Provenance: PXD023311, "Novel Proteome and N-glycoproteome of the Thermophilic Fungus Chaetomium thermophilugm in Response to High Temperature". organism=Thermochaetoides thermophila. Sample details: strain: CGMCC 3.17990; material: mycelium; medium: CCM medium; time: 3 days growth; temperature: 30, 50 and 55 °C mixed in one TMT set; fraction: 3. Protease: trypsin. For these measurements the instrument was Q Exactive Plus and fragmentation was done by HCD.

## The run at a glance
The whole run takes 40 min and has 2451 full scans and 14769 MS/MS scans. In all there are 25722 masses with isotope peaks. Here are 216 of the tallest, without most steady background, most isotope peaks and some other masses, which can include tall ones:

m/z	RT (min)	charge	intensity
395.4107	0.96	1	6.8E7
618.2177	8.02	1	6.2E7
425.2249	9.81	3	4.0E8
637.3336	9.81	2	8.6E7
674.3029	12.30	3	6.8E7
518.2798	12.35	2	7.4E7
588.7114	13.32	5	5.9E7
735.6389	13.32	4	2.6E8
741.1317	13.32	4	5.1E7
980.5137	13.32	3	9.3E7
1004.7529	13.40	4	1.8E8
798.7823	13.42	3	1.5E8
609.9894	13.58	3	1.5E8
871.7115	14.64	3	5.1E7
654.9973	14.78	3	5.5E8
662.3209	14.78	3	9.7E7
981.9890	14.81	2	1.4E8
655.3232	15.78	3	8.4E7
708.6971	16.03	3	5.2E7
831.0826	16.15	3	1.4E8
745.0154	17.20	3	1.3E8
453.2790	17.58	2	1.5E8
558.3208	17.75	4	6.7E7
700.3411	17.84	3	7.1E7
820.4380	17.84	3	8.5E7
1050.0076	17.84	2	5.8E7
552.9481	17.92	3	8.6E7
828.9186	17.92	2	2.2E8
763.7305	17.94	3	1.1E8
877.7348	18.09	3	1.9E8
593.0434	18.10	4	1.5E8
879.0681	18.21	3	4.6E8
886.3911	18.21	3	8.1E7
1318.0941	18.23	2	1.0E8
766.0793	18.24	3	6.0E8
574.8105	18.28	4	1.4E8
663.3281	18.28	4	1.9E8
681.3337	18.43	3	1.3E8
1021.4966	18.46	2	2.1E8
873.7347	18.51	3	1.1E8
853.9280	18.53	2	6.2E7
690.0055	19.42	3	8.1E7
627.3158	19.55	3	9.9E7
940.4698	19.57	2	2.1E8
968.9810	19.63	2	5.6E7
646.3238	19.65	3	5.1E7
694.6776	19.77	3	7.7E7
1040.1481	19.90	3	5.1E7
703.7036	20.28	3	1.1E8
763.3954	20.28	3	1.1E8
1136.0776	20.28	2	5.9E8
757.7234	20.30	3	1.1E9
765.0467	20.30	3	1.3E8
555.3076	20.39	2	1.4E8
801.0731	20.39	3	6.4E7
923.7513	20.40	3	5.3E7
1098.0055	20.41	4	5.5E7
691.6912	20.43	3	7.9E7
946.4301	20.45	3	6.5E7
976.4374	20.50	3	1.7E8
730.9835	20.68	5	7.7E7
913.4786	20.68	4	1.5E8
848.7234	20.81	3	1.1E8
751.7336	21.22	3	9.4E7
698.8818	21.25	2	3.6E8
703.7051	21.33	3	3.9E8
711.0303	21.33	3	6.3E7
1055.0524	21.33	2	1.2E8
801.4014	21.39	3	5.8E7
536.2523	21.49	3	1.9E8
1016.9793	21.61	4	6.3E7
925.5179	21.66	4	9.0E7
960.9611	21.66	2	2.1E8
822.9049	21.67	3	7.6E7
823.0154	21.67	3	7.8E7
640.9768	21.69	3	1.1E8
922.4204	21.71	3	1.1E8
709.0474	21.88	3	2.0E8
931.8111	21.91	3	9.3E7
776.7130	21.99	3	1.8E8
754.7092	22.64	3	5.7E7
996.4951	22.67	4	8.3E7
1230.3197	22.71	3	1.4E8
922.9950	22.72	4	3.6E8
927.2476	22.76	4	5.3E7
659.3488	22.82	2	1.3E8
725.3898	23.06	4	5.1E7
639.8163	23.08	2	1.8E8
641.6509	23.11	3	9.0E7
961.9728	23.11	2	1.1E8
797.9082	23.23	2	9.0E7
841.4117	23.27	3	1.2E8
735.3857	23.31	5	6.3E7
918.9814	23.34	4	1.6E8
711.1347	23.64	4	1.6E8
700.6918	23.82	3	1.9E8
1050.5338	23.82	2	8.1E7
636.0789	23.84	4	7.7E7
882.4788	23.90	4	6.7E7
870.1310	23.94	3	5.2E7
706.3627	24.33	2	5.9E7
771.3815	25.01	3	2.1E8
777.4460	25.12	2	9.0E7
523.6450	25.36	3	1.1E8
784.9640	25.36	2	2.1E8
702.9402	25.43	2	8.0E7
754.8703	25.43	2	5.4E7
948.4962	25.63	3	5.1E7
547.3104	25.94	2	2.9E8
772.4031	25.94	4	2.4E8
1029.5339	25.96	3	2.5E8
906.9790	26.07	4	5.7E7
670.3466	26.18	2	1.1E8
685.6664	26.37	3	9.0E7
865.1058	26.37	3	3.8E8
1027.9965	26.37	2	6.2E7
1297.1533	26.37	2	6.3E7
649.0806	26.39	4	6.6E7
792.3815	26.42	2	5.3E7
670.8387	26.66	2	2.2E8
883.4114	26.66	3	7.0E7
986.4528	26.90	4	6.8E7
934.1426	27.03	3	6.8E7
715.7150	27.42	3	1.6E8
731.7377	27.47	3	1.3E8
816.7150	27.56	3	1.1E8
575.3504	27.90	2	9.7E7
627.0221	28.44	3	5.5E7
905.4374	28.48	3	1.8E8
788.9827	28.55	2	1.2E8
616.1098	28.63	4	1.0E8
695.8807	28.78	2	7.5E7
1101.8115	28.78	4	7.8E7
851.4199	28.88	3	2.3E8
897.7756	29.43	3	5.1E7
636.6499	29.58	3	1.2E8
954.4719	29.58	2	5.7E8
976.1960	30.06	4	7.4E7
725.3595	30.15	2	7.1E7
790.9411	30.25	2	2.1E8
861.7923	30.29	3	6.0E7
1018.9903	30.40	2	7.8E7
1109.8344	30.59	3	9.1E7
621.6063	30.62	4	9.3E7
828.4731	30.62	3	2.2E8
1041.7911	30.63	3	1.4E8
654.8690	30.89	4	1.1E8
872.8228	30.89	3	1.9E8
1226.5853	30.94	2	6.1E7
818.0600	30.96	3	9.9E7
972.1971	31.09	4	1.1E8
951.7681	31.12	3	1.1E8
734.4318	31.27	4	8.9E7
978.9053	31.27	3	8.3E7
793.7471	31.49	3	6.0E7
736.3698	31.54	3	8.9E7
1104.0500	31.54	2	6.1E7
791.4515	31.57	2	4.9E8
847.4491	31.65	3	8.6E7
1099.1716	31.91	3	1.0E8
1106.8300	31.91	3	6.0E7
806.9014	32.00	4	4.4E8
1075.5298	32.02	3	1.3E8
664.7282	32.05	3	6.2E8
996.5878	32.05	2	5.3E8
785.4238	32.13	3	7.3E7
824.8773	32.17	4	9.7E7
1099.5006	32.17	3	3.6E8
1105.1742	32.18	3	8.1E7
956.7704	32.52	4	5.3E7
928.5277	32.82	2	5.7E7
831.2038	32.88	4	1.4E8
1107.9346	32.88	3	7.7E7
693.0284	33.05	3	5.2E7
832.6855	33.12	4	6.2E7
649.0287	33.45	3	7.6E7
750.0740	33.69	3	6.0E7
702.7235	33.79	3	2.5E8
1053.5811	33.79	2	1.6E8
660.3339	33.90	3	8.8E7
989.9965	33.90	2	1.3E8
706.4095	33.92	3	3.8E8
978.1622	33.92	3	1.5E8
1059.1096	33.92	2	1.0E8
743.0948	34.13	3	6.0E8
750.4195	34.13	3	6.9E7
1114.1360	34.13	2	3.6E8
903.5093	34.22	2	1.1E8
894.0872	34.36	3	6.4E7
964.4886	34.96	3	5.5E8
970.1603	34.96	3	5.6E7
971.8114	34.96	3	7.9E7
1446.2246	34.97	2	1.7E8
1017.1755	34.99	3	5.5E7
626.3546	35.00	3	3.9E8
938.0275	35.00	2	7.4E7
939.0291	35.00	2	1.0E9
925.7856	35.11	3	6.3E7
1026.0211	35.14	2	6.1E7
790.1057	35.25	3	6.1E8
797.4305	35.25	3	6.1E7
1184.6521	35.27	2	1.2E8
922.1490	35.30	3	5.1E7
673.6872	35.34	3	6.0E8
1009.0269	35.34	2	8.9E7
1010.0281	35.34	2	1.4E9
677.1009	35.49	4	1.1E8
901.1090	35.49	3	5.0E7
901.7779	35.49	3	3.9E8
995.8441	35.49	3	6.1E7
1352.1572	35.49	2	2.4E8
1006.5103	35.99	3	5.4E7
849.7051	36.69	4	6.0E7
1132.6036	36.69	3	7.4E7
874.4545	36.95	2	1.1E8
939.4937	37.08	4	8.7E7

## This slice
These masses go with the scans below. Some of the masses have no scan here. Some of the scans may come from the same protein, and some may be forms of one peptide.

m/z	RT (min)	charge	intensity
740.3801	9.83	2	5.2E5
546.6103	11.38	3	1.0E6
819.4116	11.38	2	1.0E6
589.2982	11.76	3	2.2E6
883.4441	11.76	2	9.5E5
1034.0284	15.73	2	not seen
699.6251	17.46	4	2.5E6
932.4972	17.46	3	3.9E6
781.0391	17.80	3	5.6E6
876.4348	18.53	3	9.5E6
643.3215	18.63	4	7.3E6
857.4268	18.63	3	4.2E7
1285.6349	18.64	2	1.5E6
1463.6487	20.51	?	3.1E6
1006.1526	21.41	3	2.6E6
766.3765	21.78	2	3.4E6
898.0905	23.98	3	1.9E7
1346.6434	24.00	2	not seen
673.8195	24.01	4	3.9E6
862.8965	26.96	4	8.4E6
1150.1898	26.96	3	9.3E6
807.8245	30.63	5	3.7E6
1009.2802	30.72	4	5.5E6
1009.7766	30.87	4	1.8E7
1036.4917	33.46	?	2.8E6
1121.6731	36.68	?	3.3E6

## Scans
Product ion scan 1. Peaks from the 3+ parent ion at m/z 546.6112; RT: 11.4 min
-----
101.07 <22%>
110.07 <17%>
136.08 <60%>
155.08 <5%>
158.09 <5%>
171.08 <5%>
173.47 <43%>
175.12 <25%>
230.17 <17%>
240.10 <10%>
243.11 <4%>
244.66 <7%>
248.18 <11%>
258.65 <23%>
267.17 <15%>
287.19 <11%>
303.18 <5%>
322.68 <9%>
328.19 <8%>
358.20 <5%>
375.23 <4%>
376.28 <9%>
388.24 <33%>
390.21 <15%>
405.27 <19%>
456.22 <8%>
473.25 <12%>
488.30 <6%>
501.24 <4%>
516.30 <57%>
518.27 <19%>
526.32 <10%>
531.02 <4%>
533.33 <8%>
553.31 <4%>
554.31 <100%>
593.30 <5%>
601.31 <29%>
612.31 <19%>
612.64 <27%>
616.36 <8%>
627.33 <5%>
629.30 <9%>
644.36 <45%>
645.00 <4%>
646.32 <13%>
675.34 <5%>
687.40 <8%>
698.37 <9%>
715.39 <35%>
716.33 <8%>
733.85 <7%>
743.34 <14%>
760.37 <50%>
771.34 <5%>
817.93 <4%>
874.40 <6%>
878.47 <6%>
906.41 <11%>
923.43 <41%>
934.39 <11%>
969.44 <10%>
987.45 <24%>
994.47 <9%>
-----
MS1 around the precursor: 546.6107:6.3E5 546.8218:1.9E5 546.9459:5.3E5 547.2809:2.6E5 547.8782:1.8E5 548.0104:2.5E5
Peak assignments:
imm(Q): 101.07
imm(Y): 136.08
y1-NH3: 158.09
y1: 175.12
whole tag: 230.17
internal NQ: 243.11
y2: 303.18
b2: 388.24
y3: 390.21
a3: 488.30
y4-NH3: 501.24
b3: 516.30
y4: 518.27
a4: 616.36
b4-NH3: 627.33
y5-NH3: 629.30
b4: 644.36
y5: 646.32
a5: 687.40
b5-NH3: 698.37
b5: 715.39
y6-NH3: 743.34
y6: 760.37
b6: 878.47
y7-NH3: 906.41
y7: 923.43
y8: 994.47
Peptide call: [+229.1629]-SAQQAYNQQSQR
Confidence: secure, 99%
From: LysM domain-containing protein (CTHT_0025200, G0S5W8, Chaetomium thermophilum)

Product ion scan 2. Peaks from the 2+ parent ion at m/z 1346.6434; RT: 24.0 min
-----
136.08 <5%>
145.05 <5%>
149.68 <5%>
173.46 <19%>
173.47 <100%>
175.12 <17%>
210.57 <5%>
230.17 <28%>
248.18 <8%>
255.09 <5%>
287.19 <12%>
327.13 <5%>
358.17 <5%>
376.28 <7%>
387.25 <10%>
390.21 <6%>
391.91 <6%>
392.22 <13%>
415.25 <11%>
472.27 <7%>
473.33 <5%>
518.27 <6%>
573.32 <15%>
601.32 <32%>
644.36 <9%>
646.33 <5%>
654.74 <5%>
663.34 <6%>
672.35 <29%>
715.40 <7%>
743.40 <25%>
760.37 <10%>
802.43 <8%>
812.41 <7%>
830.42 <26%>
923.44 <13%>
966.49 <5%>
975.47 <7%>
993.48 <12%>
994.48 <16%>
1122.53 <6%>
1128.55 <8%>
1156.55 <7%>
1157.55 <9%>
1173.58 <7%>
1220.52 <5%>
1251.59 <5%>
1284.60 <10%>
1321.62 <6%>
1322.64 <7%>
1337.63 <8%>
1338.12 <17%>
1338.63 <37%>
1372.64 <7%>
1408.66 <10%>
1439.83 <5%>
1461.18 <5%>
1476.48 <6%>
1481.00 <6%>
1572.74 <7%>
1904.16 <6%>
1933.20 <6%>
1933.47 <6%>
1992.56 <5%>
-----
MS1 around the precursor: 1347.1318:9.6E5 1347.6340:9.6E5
Against scan 1, the neutral mass is about 1054.46 Da heavier. The peaks in common include scan 1's y1, y3, y4, y5, y6, y7 and y8.
Peak assignments:
imm(Y): 136.08
y1: 175.12
whole tag: 230.17
b1: 287.19
a2: 387.25
y3: 390.21
b2: 415.25
b3: 472.27
y4: 518.27
a4: 573.32
b4: 601.32
a5: 644.36
y5: 646.33
b5: 672.35
a6: 715.40
b6: 743.40
y6: 760.37
a7: 802.43
b7-H2O: 812.41
b7: 830.42
y7: 923.44
b8-H2O: 975.47
b8: 993.48
y8: 994.48
y9: 1122.53
a9: 1128.55
b9: 1156.55
b9 iso1: 1157.55
b10: 1284.60
y11: 1321.62
precursor-H2O++: 1337.63
precursor-NH3++: 1338.12
precursor-NH3++ iso1: 1338.63
y12: 1408.66
Peptide call: [+229.1629]-GQGEAASYYQSAQQAYNQQSQR
Confidence: secure, 99%
From: LysM domain-containing protein (CTHT_0025200, G0S5W8, Chaetomium thermophilum)

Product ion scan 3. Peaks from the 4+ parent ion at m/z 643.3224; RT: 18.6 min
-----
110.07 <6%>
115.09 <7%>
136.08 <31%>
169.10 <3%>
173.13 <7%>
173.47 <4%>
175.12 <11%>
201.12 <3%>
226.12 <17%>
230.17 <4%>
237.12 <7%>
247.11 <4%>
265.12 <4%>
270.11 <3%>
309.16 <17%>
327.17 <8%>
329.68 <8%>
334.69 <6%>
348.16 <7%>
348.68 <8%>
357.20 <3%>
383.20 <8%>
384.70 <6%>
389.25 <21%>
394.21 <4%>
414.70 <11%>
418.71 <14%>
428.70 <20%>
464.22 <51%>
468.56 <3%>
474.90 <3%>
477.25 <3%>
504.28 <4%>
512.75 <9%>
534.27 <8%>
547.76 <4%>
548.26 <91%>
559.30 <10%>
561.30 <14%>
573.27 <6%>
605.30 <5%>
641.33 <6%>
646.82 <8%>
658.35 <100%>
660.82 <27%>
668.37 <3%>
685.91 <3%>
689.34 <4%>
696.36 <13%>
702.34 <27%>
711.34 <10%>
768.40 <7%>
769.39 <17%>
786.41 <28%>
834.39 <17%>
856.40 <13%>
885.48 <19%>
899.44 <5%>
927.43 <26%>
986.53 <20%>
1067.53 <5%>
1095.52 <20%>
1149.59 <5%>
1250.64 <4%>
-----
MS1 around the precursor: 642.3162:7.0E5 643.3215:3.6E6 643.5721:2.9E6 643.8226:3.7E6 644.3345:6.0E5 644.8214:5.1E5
Peak assignments:
imm(H): 110.07
imm(Y): 136.08
internal AP: 169.10
internal TV-CO: 173.13
y1: 175.12
internal TV: 201.12
internal PQ: 226.12
whole tag: 230.17
internal TY-CO: 237.12
internal TY-H2O: 247.11
internal TY: 265.12
internal PGD: 270.11
internal PQT-H2O: 309.16
internal PQT: 327.17
y6++: 329.68
b6++: 348.68
y7-H2O++: 384.70
y3: 389.25
internal PAPQ: 394.21
b7++: 428.70
b8++: 464.22
y4: 504.28
b9++: 512.75
b10++: 548.26
b5: 559.30
y5: 561.30
y6-NH3: 641.33
y6: 658.35
b12++: 660.82
a6: 668.37
b6: 696.36
b13-H2O++: 702.34
b13++: 711.34
y7-H2O: 768.40
y7-NH3: 769.39
y7: 786.41
b15-H2O++: 834.39
b7: 856.40
y8: 885.48
a8: 899.44
b8: 927.43
y9: 986.53
a10: 1067.53
b10: 1095.52
y10: 1149.59
y11: 1250.64
Peptide call: [+229.1629]-SAGGGHC[+57.0215]APAPQTYTVQPGDTLR
Confidence: secure, 99%
From: LysM domain-containing protein (CTHT_0025200, G0S5W8, Chaetomium thermophilum)

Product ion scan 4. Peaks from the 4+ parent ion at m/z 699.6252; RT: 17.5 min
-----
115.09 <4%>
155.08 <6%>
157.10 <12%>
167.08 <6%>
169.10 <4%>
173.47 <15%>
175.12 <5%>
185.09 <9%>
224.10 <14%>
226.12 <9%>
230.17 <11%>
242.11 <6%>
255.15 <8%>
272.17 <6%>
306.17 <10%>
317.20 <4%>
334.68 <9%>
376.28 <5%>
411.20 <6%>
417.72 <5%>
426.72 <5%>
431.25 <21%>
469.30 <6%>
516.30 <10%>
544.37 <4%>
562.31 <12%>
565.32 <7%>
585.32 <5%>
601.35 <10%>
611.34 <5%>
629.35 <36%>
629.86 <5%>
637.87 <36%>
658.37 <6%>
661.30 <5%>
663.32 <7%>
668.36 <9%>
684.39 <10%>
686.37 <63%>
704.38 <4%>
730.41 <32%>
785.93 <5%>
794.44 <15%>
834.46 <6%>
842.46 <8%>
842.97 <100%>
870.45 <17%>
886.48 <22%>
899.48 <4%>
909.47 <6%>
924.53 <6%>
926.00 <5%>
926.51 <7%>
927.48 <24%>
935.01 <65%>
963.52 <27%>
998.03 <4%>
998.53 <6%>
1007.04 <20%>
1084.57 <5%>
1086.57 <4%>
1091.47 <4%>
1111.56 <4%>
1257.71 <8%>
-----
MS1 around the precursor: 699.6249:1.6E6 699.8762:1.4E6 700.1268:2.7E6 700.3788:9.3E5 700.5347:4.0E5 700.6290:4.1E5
Peak assignments:
internal GP: 155.08
internal VG: 157.10
internal PS-H2O: 167.08
y1: 175.12
internal PS: 185.09
internal GPS-H2O: 224.10
internal PQ: 226.12
whole tag: 230.17
internal GPS: 242.11
y2-NH3: 255.15
y2: 272.17
b1: 317.20
internal PQGQ: 411.20
b3: 431.25
y16+++: 562.31
a5: 601.35
b5-H2O: 611.34
b5: 629.35
y12++: 637.87
a6: 658.37
b6-H2O: 668.36
b6: 686.37
y14++: 730.41
y15-NH3++: 785.93
y15++: 794.44
a8: 842.46
y16++: 842.97
b8: 870.45
y17++: 886.48
a9: 899.48
b9-H2O: 909.47
y9: 924.53
y18-H2O++: 926.00
y18-H2O++ iso1: 926.51
b9: 927.48
y18++: 935.01
y19++: 963.52
y20-H2O++: 998.03
y20-NH3++: 998.53
y20++: 1007.04
b11: 1111.56
y12-NH3: 1257.71
Peptide call: [+229.1629]-SGGPTGPSGPSPQGQPPRPTQVGAVPR
Confidence: secure, 99%
From: Putative cell fusion protein (CTHT_0014600, G0S1S1, Chaetomium thermophilum)

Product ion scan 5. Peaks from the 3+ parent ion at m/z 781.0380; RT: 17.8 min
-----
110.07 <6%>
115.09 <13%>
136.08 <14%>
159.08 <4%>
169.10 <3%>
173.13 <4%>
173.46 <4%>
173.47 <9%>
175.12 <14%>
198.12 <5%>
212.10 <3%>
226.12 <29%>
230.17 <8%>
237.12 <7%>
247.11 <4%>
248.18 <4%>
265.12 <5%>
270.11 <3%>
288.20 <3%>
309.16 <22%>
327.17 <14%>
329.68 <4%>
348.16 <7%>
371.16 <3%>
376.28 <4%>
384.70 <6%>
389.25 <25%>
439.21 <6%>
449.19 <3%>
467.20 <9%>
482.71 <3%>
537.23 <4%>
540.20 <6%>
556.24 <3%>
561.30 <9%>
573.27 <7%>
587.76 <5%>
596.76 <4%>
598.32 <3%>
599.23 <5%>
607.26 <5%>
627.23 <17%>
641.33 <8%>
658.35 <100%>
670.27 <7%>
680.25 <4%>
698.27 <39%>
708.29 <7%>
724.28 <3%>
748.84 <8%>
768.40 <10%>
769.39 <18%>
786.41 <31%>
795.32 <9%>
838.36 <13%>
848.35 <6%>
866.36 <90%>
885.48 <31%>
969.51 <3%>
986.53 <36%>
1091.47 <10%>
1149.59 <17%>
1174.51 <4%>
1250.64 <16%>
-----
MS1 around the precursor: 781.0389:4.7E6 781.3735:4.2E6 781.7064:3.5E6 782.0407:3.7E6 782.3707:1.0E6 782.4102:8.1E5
Relative to scan 3, this peptide measures about 229.17 Da lighter. Shared peaks include scan 3's y5, y6, y6++, y7, y8, y9, y10 and y11. Moved by the same mass, divided by the ion's charge: that scan's b6 to 467.20, b7 to 627.23, b8 to 698.27, b10 to 866.36, b13++ to 596.76.
Peak assignments:
imm(H): 110.07
imm(Y): 136.08
b2: 159.08
internal AP: 169.10
y1: 175.12
internal PQ-CO: 198.12
internal PQ: 226.12
internal TY-CO: 237.12
internal TY-H2O: 247.11
internal TY: 265.12
internal PGD: 270.11
y2: 288.20
internal PQT-H2O: 309.16
internal PQT: 327.17
y6++: 329.68
internal PGDT: 371.16
y7-H2O++: 384.70
y3: 389.25
a6: 439.21
b6-H2O: 449.19
b6: 467.20
y5: 561.30
b13-H2O++: 587.76
b13++: 596.76
a7: 599.23
b7: 627.23
y6-NH3: 641.33
y6: 658.35
a8: 670.27
b8-H2O: 680.25
b8: 698.27
y7-H2O: 768.40
y7-NH3: 769.39
y7: 786.41
b9: 795.32
a10: 838.36
b10-H2O: 848.35
b10: 866.36
y8: 885.48
y9-NH3: 969.51
y9: 986.53
b12: 1091.47
y10: 1149.59
b13-H2O: 1174.51
y11: 1250.64
Peptide call: SAGGGHC[+57.0215]APAPQTYTVQPGDTLR
Confidence: secure, 99%
From: LysM domain-containing protein (CTHT_0025200, G0S5W8, Chaetomium thermophilum)

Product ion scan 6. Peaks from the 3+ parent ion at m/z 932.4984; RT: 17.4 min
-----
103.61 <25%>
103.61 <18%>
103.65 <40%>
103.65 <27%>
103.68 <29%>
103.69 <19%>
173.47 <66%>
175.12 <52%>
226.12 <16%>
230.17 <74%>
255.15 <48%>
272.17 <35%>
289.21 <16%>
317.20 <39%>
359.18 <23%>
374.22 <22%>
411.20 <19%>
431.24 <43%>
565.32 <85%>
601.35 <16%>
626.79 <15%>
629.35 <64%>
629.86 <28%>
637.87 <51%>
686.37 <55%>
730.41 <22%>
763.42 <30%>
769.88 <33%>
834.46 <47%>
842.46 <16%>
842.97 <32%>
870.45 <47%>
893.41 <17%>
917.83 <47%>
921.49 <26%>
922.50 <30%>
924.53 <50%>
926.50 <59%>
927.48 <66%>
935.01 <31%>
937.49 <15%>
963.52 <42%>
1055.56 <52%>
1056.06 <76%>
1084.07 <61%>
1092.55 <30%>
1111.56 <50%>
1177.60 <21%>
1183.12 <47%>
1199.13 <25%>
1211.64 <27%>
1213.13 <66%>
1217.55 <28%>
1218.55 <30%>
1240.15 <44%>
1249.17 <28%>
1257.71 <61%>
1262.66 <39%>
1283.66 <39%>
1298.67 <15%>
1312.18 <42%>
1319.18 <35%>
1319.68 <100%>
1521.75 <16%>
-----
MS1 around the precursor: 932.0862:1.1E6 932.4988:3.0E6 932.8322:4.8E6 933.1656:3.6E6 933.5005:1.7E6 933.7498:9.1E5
Same neutral mass as scan 4, at another charge and at about the same time. Recurring here: that scan's y1, y2, y9, y12++, y14++, y16++, y18++ and y19++.
Peak assignments:
y1: 175.12
internal PQ: 226.12
whole tag: 230.17
y2-NH3: 255.15
y2: 272.17
a1: 289.21
b1: 317.20
b2: 374.22
internal PQGQ: 411.20
b3: 431.24
a5: 601.35
b5: 629.35
y12++: 637.87
b6: 686.37
y14++: 730.41
y16-NH3++: 834.46
a8: 842.46
y16++: 842.97
b8: 870.45
y9: 924.53
precursor-H2O+++: 926.50
b9: 927.48
y18++: 935.01
y19++: 963.52
y21++: 1055.56
y21++ iso1: 1056.06
y22++: 1084.07
b11: 1111.56
b23++: 1177.60
y24++: 1183.12
y25++: 1211.64
b24++: 1213.13
y26++: 1240.15
y12-NH3: 1257.71
b25++: 1262.66
b15: 1521.75
Peptide call: [+229.1629]-SGGPTGPSGPSPQGQPPRPTQVGAVPR
Confidence: secure, 99%
From: Putative cell fusion protein (CTHT_0014600, G0S1S1, Chaetomium thermophilum)

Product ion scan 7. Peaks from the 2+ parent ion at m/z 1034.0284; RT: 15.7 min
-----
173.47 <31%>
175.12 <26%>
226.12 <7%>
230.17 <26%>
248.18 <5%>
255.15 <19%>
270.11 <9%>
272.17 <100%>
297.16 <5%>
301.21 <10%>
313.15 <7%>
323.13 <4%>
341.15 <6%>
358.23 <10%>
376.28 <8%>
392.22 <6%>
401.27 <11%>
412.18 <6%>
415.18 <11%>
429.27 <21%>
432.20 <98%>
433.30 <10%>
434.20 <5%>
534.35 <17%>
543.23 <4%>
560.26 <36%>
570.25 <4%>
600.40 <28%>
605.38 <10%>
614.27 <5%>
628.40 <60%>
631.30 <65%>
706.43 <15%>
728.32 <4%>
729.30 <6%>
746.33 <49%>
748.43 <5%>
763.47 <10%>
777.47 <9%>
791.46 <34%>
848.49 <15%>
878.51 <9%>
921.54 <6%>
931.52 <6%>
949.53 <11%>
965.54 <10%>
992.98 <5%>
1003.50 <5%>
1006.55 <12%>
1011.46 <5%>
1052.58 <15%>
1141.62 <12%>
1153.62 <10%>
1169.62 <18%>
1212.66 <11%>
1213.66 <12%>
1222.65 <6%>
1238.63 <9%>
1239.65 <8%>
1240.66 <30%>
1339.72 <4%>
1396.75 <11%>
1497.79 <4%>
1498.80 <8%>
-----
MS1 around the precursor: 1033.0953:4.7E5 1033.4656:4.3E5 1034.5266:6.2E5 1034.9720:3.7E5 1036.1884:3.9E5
Peak assignments:
whole tag: 230.17
b3: 270.11
a4: 313.15
b4-H2O: 323.13
b4: 341.15
y1: 376.28
b5: 412.18
y2: 433.30
y3: 534.35
b7: 570.25
y4: 605.38
y5: 706.43
b9: 728.32
y6: 777.47
y7: 878.51
y8: 965.54
y9: 1052.58
y10: 1153.62
y11-H2O: 1222.65
y11: 1240.66
y12: 1339.72
y13: 1396.75
y14: 1497.79
Peptide call: DGPAAGTTGVSTSSTATATGK[+229.1629]
Confidence: secure, 99%
From: Cyclin dependent-like protein (CTHT_0002560, G0RZD3, Chaetomium thermophilum)

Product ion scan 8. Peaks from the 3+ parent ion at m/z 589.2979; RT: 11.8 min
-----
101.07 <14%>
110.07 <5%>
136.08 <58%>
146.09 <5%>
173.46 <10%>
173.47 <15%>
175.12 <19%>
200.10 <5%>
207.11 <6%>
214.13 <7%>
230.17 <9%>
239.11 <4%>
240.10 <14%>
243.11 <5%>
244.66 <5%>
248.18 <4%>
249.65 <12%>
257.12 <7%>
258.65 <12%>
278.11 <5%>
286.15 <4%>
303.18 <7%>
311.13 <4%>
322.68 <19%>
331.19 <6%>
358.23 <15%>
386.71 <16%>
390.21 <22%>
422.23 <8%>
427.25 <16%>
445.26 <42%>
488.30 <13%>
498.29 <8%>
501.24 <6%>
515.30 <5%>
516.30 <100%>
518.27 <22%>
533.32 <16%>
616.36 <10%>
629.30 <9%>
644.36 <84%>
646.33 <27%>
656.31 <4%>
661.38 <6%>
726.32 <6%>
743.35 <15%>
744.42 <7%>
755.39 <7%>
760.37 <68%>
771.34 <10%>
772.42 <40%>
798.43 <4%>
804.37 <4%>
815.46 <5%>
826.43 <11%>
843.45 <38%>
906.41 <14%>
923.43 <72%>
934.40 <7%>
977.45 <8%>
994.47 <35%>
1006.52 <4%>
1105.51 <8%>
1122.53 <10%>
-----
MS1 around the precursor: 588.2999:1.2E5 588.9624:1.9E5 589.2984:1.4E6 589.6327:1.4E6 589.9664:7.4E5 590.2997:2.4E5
Compared with scan 1, the neutral mass is about 128.06 Da heavier. Shared peaks include scan 1's y1, y2, y3, y4, y5, y6, y7 and y8. Moved by the same mass: that scan's b2 to 516.30 (b3 here), b3 to 644.36 (b4 here), b4 to 772.42 (b5 here), b5 to 843.45 (b6 here), b6 to 1006.52 (b7 here).
Peak assignments:
imm(Q): 101.07
imm(Y): 136.08
y1: 175.12
internal AQ: 200.10
whole tag: 230.17
internal NQ: 243.11
internal QQ: 257.12
internal YN: 278.11
y2-NH3: 286.15
y2: 303.18
b1: 358.23
y3: 390.21
b2-H2O: 427.25
b2: 445.26
a3: 488.30
b3-H2O: 498.29
y4-NH3: 501.24
b3: 516.30
y4: 518.27
a4: 616.36
y5-NH3: 629.30
b4: 644.36
y5: 646.33
y6-NH3: 743.35
a5: 744.42
b5-NH3: 755.39
y6: 760.37
b5: 772.42
a6: 815.46
b6-NH3: 826.43
b6: 843.45
y7-NH3: 906.41
y7: 923.43
y8-NH3: 977.45
y8: 994.47
b7: 1006.52
y9-NH3: 1105.51
y9: 1122.53
Peptide call: [+229.1629]-QSAQQAYNQQSQR
Confidence: secure, 99%
From: LysM domain-containing protein (CTHT_0025200, G0S5W8, Chaetomium thermophilum)

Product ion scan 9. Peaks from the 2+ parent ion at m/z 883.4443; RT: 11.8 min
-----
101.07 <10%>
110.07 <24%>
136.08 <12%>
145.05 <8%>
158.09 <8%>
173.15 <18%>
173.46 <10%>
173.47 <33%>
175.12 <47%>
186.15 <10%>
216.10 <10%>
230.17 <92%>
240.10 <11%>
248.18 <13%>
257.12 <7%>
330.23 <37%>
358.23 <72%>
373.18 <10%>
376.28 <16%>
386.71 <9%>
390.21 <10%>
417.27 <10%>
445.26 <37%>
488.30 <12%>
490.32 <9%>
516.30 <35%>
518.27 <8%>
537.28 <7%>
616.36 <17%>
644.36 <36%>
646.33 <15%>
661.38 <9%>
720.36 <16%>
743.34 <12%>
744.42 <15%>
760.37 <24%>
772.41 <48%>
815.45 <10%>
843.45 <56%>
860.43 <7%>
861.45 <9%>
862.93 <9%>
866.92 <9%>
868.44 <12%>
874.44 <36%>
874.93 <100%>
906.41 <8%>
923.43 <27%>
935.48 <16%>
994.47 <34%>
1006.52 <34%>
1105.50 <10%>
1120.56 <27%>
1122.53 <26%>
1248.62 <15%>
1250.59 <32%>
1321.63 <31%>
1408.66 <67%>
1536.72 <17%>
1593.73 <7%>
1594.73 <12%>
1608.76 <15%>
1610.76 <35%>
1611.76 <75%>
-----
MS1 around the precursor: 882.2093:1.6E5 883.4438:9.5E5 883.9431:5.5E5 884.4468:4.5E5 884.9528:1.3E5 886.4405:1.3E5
Same neutral mass as scan 8, at another charge and at about the same time. Shared peaks include that scan's y1, y3, y4, y5, y6, y7, y8 and y9.
Peak assignments:
imm(Q): 101.07
imm(Y): 136.08
y1-NH3: 158.09
y1: 175.12
internal QS: 216.10
whole tag: 230.17
internal QQ: 257.12
a1: 330.23
b1: 358.23
y3-NH3: 373.18
y3: 390.21
a2: 417.27
b2: 445.26
a3: 488.30
b3: 516.30
y4: 518.27
a4: 616.36
b4: 644.36
y5: 646.33
y6-NH3: 743.34
a5: 744.42
y6: 760.37
b5: 772.41
a6: 815.45
b6: 843.45
precursor-H2O++: 874.44
precursor-NH3++: 874.93
y7-NH3: 906.41
y7: 923.43
y8: 994.47
b7: 1006.52
y9-NH3: 1105.50
b8: 1120.56
y9: 1122.53
b9: 1248.62
y10: 1250.59
y11: 1321.63
y12: 1408.66
Peptide call: [+229.1629]-QSAQQAYNQQSQR
Confidence: secure, 99%
From: LysM domain-containing protein (CTHT_0025200, G0S5W8, Chaetomium thermophilum)

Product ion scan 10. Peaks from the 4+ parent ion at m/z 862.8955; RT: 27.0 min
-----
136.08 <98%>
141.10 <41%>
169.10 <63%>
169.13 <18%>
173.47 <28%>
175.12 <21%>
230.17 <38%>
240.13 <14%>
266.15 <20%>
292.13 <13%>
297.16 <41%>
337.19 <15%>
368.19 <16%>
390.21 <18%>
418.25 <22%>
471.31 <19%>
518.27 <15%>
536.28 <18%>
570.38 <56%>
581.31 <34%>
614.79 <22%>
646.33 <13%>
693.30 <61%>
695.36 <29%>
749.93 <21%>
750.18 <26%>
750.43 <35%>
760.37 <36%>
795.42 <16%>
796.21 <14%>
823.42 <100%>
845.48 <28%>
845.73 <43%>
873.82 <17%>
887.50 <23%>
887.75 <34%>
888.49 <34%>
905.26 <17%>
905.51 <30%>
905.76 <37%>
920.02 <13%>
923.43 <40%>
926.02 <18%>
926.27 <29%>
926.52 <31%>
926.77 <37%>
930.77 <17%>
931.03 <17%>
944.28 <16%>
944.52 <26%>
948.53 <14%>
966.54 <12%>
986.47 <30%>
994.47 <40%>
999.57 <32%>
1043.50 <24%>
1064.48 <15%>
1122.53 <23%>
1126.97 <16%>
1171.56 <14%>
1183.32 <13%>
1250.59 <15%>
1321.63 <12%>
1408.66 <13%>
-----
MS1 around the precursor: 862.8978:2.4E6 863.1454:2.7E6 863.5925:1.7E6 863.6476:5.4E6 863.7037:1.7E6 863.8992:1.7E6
Against scan 2, the neutral mass is about 756.28 Da heavier. The peaks in common include scan 2's y4, y5, y6, y7, y8, y9, y11 and y12.
Peak assignments:
imm(Y): 136.08
y1: 175.12
whole tag: 230.17
y3: 390.21
b2: 418.25
y4: 518.27
b3: 581.31
y5: 646.33
b4: 695.36
y6: 760.37
a5: 795.42
b5: 823.42
y7: 923.43
b6: 986.47
y8: 994.47
b7: 1043.50
y9: 1122.53
b8: 1171.56
y10: 1250.59
y11: 1321.63
y12: 1408.66
Peptide call: [+229.1629]-TSYNQYGQGEAASYYQSAQQAYNQQSQR
Confidence: secure, 99%
From: LysM domain-containing protein (CTHT_0025200, G0S5W8, Chaetomium thermophilum)

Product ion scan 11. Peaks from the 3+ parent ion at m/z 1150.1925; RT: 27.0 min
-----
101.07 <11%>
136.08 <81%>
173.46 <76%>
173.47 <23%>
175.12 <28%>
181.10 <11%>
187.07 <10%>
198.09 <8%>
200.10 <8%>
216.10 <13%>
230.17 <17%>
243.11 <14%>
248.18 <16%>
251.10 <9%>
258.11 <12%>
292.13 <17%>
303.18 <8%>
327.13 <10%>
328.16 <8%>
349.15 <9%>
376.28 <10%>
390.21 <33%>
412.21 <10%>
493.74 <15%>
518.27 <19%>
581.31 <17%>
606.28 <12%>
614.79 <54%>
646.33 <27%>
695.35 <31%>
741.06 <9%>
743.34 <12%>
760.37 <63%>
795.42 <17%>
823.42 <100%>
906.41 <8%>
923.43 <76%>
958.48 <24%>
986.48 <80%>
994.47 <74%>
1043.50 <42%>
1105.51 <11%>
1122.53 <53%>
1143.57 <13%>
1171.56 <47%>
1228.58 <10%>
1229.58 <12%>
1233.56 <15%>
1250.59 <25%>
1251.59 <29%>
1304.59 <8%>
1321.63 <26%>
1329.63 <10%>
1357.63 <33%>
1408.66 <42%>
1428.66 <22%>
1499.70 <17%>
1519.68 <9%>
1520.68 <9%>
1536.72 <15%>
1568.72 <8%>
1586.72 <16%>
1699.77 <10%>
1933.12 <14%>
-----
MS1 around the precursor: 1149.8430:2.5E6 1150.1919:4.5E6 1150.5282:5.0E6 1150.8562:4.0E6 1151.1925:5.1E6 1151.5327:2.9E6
Same neutral mass as scan 10, in a different charge state and at about the same time. The peaks in common include scan 10's y5, y6, y7, y8, y9, y10, y11 and y12.
Peak assignments:
imm(Q): 101.07
imm(Y): 136.08
y1: 175.12
internal GE: 187.07
internal QS-H2O: 198.09
internal AQ: 200.10
internal QS: 216.10
whole tag: 230.17
internal NQ: 243.11
internal SY: 251.10
internal GEA: 258.11
internal QY: 292.13
y2: 303.18
internal AQQ: 328.16
internal QYG: 349.15
y3: 390.21
y4: 518.27
b3: 581.31
y5: 646.33
b4: 695.35
y6-NH3: 743.34
y6: 760.37
a5: 795.42
b5: 823.42
y7-NH3: 906.41
y7: 923.43
a6: 958.48
b6: 986.48
y8: 994.47
b7: 1043.50
y9-NH3: 1105.51
y9: 1122.53
a8: 1143.57
b8: 1171.56
b9: 1228.58
b9 iso1: 1229.58
y10-NH3: 1233.56
y10: 1250.59
y10 iso1: 1251.59
y11-NH3: 1304.59
y11: 1321.63
a10: 1329.63
b10: 1357.63
y12: 1408.66
b11: 1428.66
b12: 1499.70
y13-NH3: 1519.68
y13-NH3 iso1: 1520.68
y13: 1536.72
b13-H2O: 1568.72
b13: 1586.72
y14: 1699.77
Peptide call: [+229.1629]-TSYNQYGQGEAASYYQSAQQAYNQQSQR
Confidence: secure, 99%
From: LysM domain-containing protein (CTHT_0025200, G0S5W8, Chaetomium thermophilum)

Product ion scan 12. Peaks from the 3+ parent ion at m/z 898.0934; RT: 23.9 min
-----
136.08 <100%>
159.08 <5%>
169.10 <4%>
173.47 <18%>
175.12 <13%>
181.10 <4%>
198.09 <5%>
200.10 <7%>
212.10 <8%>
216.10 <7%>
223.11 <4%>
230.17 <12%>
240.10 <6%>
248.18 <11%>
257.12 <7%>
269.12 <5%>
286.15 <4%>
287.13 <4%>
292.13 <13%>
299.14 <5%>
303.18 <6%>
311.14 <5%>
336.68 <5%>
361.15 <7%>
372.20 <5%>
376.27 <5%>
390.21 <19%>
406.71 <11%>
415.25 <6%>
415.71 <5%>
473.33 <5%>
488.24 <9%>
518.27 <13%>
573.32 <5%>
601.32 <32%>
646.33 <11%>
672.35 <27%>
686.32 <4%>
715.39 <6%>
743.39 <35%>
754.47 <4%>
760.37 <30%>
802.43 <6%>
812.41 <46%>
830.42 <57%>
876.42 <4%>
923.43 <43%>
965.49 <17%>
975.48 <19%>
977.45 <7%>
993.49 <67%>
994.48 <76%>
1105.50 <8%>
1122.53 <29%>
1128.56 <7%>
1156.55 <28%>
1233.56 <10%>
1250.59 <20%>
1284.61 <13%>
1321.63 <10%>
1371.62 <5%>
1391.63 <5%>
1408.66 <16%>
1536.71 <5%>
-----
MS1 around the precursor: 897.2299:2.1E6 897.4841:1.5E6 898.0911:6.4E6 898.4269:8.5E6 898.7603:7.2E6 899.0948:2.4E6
The same neutral mass as scan 2, in a different charge state and at about the same time. Shared peaks include scan 2's y4, y5, y6, y7, y8, y9, y11 and y12.
Peak assignments:
imm(Y): 136.08
internal AS: 159.08
y1: 175.12
internal QS-H2O: 198.09
internal AQ: 200.10
internal QS: 216.10
whole tag: 230.17
internal QQ: 257.12
internal QSA-H2O: 269.12
y2-NH3: 286.15
internal QSA: 287.13
internal YQ: 292.13
y2: 303.18
y3-H2O: 372.20
y3: 390.21
b2: 415.25
y4: 518.27
a4: 573.32
b4: 601.32
y5: 646.33
b5: 672.35
a6: 715.39
b6: 743.39
y6: 760.37
a7: 802.43
b7-H2O: 812.41
b7: 830.42
y7: 923.43
a8: 965.49
b8-H2O: 975.48
y8-NH3: 977.45
b8: 993.49
y8: 994.48
y9-NH3: 1105.50
y9: 1122.53
a9: 1128.56
b9: 1156.55
y10-NH3: 1233.56
y10: 1250.59
b10: 1284.61
y11: 1321.63
y12-NH3: 1391.63
y12: 1408.66
y13: 1536.71
Peptide call: [+229.1629]-GQGEAASYYQSAQQAYNQQSQR
Confidence: secure, 99%
From: LysM domain-containing protein (CTHT_0025200, G0S5W8, Chaetomium thermophilum)

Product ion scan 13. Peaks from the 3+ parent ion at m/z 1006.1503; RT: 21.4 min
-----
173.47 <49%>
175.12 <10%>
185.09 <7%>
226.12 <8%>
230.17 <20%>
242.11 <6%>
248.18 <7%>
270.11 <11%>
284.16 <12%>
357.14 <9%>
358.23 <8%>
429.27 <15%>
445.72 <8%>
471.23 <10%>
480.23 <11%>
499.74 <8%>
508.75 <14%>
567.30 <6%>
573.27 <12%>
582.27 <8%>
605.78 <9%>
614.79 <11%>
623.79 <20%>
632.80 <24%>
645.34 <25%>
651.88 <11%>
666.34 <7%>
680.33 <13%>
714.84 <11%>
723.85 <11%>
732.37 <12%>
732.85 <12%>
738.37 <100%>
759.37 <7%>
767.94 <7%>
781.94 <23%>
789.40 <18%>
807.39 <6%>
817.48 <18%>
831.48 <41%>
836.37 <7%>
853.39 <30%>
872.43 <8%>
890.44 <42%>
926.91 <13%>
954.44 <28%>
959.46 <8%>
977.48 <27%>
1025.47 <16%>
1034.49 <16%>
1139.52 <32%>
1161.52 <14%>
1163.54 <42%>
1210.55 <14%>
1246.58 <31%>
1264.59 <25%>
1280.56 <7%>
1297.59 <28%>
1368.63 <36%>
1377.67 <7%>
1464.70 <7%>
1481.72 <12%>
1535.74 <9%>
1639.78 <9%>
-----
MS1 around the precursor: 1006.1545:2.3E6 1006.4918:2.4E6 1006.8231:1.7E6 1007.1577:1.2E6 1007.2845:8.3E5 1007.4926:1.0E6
Peak assignments:
y1: 175.12
whole tag: 230.17
b1: 358.23
b2: 429.27
y5: 567.30
y13++: 605.78
b4: 645.34
b5: 732.37
y16-NH3++: 732.85
y8: 738.37
b6: 789.40
y9-NH3: 836.37
y9: 853.39
b7-H2O: 872.43
b7: 890.44
y10: 954.44
b8-H2O: 959.46
b8: 977.48
y11: 1025.47
b9: 1034.49
y12: 1139.52
b10: 1163.54
y13: 1210.55
b11-H2O: 1246.58
b11: 1264.59
y14-NH3: 1280.56
y14: 1297.59
y15: 1368.63
b12: 1377.67
b13: 1464.70
y16: 1481.72
b14: 1535.74
y18: 1639.78
Peptide call: [+229.1629]-QATDSGTSGETISAIASANATN[+0.9840]GGGPGHTR
Confidence: secure, 99%
From: Putative cell fusion protein (CTHT_0014600, G0S1S1, Chaetomium thermophilum)

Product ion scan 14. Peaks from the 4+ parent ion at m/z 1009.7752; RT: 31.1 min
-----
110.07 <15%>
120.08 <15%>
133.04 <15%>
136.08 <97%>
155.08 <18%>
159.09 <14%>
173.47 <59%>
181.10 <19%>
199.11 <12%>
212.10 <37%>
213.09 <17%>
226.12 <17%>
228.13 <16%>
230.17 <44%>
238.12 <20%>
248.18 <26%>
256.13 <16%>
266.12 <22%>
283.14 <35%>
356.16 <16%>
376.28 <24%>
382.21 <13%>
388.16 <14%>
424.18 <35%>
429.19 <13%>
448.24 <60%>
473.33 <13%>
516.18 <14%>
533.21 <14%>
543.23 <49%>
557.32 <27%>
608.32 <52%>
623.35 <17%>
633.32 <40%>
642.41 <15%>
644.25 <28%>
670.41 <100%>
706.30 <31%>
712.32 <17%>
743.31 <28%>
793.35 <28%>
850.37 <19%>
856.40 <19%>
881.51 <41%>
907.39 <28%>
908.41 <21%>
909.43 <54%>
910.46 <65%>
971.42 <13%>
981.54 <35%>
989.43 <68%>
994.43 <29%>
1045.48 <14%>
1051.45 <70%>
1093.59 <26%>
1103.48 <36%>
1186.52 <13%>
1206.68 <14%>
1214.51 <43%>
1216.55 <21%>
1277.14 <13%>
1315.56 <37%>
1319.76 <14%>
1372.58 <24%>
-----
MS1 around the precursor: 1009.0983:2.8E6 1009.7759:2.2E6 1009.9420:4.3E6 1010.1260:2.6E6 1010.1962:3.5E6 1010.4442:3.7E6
Peak assignments:
imm(H): 110.07
imm(F): 120.08
imm(Y): 136.08
internal PGG: 212.10
whole tag: 230.17
internal HAG: 266.12
internal PGQ: 283.14
internal PGQV: 382.21
internal PNPD: 424.18
b3: 557.32
y6: 608.32
internal PGQVLQ: 623.35
a4: 642.41
b4: 670.41
b6: 881.51
y19++: 909.43
y11: 1045.48
b8: 1093.59
b9: 1206.68
y26++: 1277.14
b10: 1319.76
Peptide call: [+229.1629]-VNNIPNPDLIYPGQVLQIPGGQAPQHHAGGN[+0.9840]FGASAR isolated at M+1
Confidence: probable, 85%
From: LysM domain-containing protein (CTHT_0025200, G0S5W8, Chaetomium thermophilum)

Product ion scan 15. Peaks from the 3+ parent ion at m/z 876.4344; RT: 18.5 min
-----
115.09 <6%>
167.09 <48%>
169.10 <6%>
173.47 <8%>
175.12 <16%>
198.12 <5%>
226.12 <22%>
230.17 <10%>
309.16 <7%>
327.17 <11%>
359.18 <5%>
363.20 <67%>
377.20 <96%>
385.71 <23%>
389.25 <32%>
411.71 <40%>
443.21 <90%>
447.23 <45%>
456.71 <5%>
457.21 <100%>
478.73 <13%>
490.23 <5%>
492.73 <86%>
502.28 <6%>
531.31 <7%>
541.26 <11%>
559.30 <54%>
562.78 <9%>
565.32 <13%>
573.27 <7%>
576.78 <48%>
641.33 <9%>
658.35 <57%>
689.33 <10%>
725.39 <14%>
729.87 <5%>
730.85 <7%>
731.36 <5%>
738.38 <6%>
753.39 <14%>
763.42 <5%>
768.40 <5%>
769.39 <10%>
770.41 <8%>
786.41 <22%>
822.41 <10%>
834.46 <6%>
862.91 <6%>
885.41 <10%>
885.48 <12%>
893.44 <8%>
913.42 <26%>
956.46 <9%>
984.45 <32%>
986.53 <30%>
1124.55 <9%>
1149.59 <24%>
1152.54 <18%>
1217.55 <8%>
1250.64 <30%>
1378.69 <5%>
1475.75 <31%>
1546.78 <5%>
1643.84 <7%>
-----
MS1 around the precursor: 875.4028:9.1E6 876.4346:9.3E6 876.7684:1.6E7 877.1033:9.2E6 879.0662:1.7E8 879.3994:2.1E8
Against scan 3, this peptide measures about 57.02 Da heavier. Recurring here: that scan's y1, y3, y6, y7, y8, y9, y10 and y11. Shifted by that mass, divided by the ion's charge: scan 3's b6 to 753.39, b6++ to 377.20, b7 to 913.42, b7++ to 457.21, b8 to 984.45.
Peak assignments:
internal AP: 169.10
y1: 175.12
internal PQ-CO: 198.12
internal PQ: 226.12
whole tag: 230.17
internal PQT-H2O: 309.16
internal PQT: 327.17
b6++: 377.20
y3: 389.25
b7++: 457.21
internal PQTY: 490.23
b8++: 492.73
b4: 502.28
a5: 531.31
b9++: 541.26
b5: 559.30
b10++: 576.78
y6-NH3: 641.33
y6: 658.35
b12++: 689.33
a6: 725.39
y13-NH3++: 729.87
b13-H2O++: 730.85
y13++: 738.38
b6: 753.39
y7-H2O: 768.40
y7-NH3: 769.39
y7: 786.41
b15-H2O++: 862.91
y8: 885.48
b7: 913.42
a8: 956.46
b8: 984.45
y9: 986.53
a10: 1124.55
y10: 1149.59
b10: 1152.54
y11: 1250.64
y12: 1378.69
y13: 1475.75
y14: 1546.78
y15: 1643.84
Peptide call: [+229.1629]-SAGGGH[+57.0215]C[+57.0215]APAPQTYTVQPGDTLR
Confidence: favoured, 75%
From: LysM domain-containing protein (CTHT_0025200, G0S5W8, Chaetomium thermophilum), if the peptide is right

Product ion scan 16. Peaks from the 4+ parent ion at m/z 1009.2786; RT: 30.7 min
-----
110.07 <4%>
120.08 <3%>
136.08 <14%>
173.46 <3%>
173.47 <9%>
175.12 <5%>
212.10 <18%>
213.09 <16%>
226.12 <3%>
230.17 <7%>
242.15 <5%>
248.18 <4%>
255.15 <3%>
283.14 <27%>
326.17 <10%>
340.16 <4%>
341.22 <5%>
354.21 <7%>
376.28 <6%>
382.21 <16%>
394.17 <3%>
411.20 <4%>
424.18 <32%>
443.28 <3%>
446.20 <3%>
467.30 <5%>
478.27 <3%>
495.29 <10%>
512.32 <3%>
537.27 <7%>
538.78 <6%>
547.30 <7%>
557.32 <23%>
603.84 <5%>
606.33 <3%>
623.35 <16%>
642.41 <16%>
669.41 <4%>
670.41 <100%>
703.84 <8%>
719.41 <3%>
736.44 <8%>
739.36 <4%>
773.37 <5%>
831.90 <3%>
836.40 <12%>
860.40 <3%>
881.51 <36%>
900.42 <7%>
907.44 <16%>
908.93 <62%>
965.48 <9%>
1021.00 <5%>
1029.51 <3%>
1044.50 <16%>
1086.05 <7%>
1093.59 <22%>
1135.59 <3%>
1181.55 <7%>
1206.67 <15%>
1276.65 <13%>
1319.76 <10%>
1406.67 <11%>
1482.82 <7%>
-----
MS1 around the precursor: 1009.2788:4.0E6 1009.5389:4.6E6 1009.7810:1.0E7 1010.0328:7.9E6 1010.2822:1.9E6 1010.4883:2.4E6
Peak assignments:
imm(H): 110.07
imm(F): 120.08
imm(Y): 136.08
y1: 175.12
internal PN: 212.10
internal PD: 213.09
internal PQ: 226.12
whole tag: 230.17
internal LQ: 242.15
internal PGQ: 283.14
internal PDL: 326.17
internal PGGQ: 340.16
internal QVL: 341.22
internal PGQV: 382.21
internal PGGQA: 411.20
internal PNPD: 424.18
b2: 443.28
internal YPGQ: 446.20
internal PGQVL: 495.29
internal PNPDL: 537.27
b3: 557.32
internal PGQVLQ: 623.35
a4: 642.41
b4: 670.41
y14++: 703.84
y15++: 739.36
y17++: 831.90
y9: 836.40
y18++: 860.40
b6: 881.51
y19-NH3++: 900.42
y10: 907.44
y19++: 908.93
y20++: 965.48
y21-NH3++: 1021.00
y21++: 1029.51
y11: 1044.50
y22++: 1086.05
b8: 1093.59
y23++: 1135.59
y12: 1181.55
b9: 1206.67
y26++: 1276.65
b10: 1319.76
y14: 1406.67
b11: 1482.82
Peptide call: [+229.1629]-VNNIPNPDLIYPGQVLQIPGGQAPQHHAGGNFGASAR
Confidence: secure, 99%
From: LysM domain-containing protein (CTHT_0025200, G0S5W8, Chaetomium thermophilum)

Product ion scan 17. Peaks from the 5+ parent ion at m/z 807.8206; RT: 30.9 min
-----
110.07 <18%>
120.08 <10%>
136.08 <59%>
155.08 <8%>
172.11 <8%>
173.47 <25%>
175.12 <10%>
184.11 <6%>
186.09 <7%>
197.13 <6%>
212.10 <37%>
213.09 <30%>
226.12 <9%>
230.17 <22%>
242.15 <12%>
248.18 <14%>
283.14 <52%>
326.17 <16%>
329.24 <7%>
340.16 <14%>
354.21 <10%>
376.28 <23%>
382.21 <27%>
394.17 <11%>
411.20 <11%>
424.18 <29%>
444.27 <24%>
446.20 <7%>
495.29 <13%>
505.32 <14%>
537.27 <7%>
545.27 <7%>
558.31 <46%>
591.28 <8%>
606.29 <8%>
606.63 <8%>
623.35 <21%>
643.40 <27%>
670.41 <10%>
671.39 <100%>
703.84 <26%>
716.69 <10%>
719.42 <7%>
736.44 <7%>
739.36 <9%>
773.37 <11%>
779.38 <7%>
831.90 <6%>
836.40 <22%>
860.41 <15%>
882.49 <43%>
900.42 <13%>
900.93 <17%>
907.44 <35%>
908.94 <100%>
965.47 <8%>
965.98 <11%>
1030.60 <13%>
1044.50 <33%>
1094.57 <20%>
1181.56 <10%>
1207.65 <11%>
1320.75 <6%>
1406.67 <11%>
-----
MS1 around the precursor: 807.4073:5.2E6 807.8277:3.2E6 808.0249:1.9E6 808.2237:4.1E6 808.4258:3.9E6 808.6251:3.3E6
Against scan 16, the neutral mass is about 0.98 Da heavier. Recurring here: scan 16's y12, y14, y14++, y15++, y17++, y18++, y19++ and y20++. Moved by the same mass: that scan's b2 to 444.27, b3 to 558.31, b4 to 671.39, b6 to 882.49, b8 to 1094.57.
Peak assignments:
imm(H): 110.07
imm(F): 120.08
imm(Y): 136.08
internal PG: 155.08
y1: 175.12
internal PN-CO: 184.11
internal GQ: 186.09
internal PN: 212.10
internal PD: 213.09
internal PQ: 226.12
whole tag: 230.17
internal LQ: 242.15
internal PGQ: 283.14
internal PDL: 326.17
b1: 329.24
internal PGGQ: 340.16
internal PGQV: 382.21
internal PGGQA: 411.20
internal PNPD: 424.18
b2: 444.27
internal YPGQ: 446.20
internal PGQVL: 495.29
internal PNPDL: 537.27
b3: 558.31
y12++: 591.28
internal PGQVLQ: 623.35
a4: 643.40
b4: 671.39
y14++: 703.84
y15++: 739.36
y8: 779.38
y17++: 831.90
y9: 836.40
y18++: 860.41
b6: 882.49
y19-NH3++: 900.42
y19-NH3++ iso1: 900.93
y10: 907.44
y19++: 908.94
y20++: 965.47
y20++ iso1: 965.98
y11: 1044.50
b8: 1094.57
y12: 1181.56
b9: 1207.65
b10: 1320.75
y14: 1406.67
Peptide call: [+229.1629]-VN[+0.9840]NIPNPDLIYPGQVLQIPGGQAPQHHAGGNFGASAR
Confidence: probable, 95%
From: LysM domain-containing protein (CTHT_0025200, G0S5W8, Chaetomium thermophilum)

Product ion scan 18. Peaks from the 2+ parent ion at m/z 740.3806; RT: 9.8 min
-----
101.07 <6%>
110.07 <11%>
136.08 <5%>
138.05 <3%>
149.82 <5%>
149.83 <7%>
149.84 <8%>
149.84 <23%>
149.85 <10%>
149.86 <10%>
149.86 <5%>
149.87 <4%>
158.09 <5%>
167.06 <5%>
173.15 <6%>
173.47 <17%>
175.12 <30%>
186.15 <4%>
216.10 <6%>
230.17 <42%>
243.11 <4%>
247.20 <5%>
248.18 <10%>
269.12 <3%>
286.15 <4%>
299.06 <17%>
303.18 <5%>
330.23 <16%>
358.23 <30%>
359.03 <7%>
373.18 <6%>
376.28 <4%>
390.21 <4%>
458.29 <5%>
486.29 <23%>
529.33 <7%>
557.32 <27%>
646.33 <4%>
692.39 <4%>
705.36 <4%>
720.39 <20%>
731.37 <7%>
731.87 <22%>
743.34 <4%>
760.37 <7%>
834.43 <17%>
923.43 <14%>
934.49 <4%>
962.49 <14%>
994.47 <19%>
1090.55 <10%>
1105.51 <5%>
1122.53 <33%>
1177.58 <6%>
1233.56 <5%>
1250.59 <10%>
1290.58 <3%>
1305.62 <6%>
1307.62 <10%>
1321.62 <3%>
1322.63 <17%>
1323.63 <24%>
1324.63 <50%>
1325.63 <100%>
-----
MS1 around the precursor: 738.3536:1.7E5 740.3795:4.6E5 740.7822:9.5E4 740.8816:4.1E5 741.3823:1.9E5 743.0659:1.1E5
Against scan 1, the neutral mass is about 158.07 Da lighter. Shared peaks include that scan's y1, y2, y3, y5, y6, y7 and y8. Shifted by that mass: that scan's b3 to 358.23 (b1 here), b4 to 486.29 (b2 here), b5 to 557.32 (b3 here), b6 to 720.39 (b4 here).
Peak assignments:
imm(Q): 101.07
imm(Y): 136.08
y1-NH3: 158.09
y1: 175.12
internal QS: 216.10
whole tag: 230.17
internal NQ: 243.11
y2-NH3: 286.15
y2: 303.18
a1: 330.23
b1: 358.23
y3-NH3: 373.18
y3: 390.21
a2: 458.29
b2: 486.29
a3: 529.33
b3: 557.32
y5: 646.33
a4: 692.39
b4: 720.39
precursor-H2O++: 731.37
precursor-NH3++: 731.87
y6-NH3: 743.34
y6: 760.37
b5: 834.43
y7: 923.43
a6: 934.49
b6: 962.49
y8: 994.47
b7: 1090.55
y9-NH3: 1105.51
y9: 1122.53
b8: 1177.58
Peptide call: [+229.1629]-QQAYNQQSQR
Confidence: secure, 99%
From: LysM domain-containing protein (CTHT_0025200, G0S5W8, Chaetomium thermophilum)

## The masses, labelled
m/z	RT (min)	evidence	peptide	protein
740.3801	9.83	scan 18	[+229.1629]-QQAYNQQSQR	LysM domain-containing protein (G0S5W8)
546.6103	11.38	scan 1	[+229.1629]-SAQQAYNQQSQR	LysM domain-containing protein (G0S5W8)
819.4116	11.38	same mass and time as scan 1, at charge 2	[+229.1629]-SAQQAYNQQSQR	LysM domain-containing protein (G0S5W8)
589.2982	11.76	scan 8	[+229.1629]-QSAQQAYNQQSQR	LysM domain-containing protein (G0S5W8)
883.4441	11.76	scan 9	[+229.1629]-QSAQQAYNQQSQR	LysM domain-containing protein (G0S5W8)
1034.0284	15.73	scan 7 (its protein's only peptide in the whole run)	DGPAAGTTGVSTSSTATATGK[+229.1629]	Cyclin dependent-like protein (G0RZD3) (rests on one peptide)
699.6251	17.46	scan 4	[+229.1629]-SGGPTGPSGPSPQGQPPRPTQVGAVPR	Putative cell fusion protein (G0S1S1)
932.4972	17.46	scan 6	[+229.1629]-SGGPTGPSGPSPQGQPPRPTQVGAVPR	Putative cell fusion protein (G0S1S1)
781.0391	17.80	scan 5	SAGGGHC[+57.0215]APAPQTYTVQPGDTLR	LysM domain-containing protein (G0S5W8)
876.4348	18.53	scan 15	[+229.1629]-SAGGGH[+57.0215]C[+57.0215]APAPQTYTVQPGDTLR (uncertain)	LysM domain-containing protein (G0S5W8), if the peptide is right
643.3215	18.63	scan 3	[+229.1629]-SAGGGHC[+57.0215]APAPQTYTVQPGDTLR	LysM domain-containing protein (G0S5W8)
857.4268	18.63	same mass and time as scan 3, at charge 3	[+229.1629]-SAGGGHC[+57.0215]APAPQTYTVQPGDTLR	LysM domain-containing protein (G0S5W8)
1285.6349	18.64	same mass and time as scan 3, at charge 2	[+229.1629]-SAGGGHC[+57.0215]APAPQTYTVQPGDTLR	LysM domain-containing protein (G0S5W8)
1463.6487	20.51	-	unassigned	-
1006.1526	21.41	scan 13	[+229.1629]-QATDSGTSGETISAIASANATN[+0.9840]GGGPGHTR	Putative cell fusion protein (G0S1S1)
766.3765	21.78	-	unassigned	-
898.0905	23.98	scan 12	[+229.1629]-GQGEAASYYQSAQQAYNQQSQR	LysM domain-containing protein (G0S5W8)
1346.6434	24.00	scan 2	[+229.1629]-GQGEAASYYQSAQQAYNQQSQR	LysM domain-containing protein (G0S5W8)
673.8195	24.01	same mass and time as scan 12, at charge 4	[+229.1629]-GQGEAASYYQSAQQAYNQQSQR	LysM domain-containing protein (G0S5W8)
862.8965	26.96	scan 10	[+229.1629]-TSYNQYGQGEAASYYQSAQQAYNQQSQR	LysM domain-containing protein (G0S5W8)
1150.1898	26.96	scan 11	[+229.1629]-TSYNQYGQGEAASYYQSAQQAYNQQSQR	LysM domain-containing protein (G0S5W8)
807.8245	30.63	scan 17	[+229.1629]-VN[+0.9840]NIPNPDLIYPGQVLQIPGGQAPQHHAGGNFGASAR	LysM domain-containing protein (G0S5W8)
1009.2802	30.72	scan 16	[+229.1629]-VNNIPNPDLIYPGQVLQIPGGQAPQHHAGGNFGASAR	LysM domain-containing protein (G0S5W8)
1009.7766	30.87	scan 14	[+229.1629]-VNNIPNPDLIYPGQVLQIPGGQAPQHHAGGN[+0.9840]FGASAR isolated at M+1	LysM domain-containing protein (G0S5W8)
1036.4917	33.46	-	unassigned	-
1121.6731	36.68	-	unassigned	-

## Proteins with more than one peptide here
- Scans 1, 2, 3, 5, 8, 9, 10, 11, 12, 14, 16, 17 and 18: 7 peptides of LysM domain-containing protein (CTHT_0025200, G0S5W8, Chaetomium thermophilum). These scans cover residues 2-29, 208-230 and 248-284 of its 327 residues. Scan 15 may belong here too.
- Scans 4, 6 and 13: 2 peptides of Putative cell fusion protein (CTHT_0014600, G0S1S1, Chaetomium thermophilum). These scans cover residues 521-547 and 1370-1399 of its 1512 residues.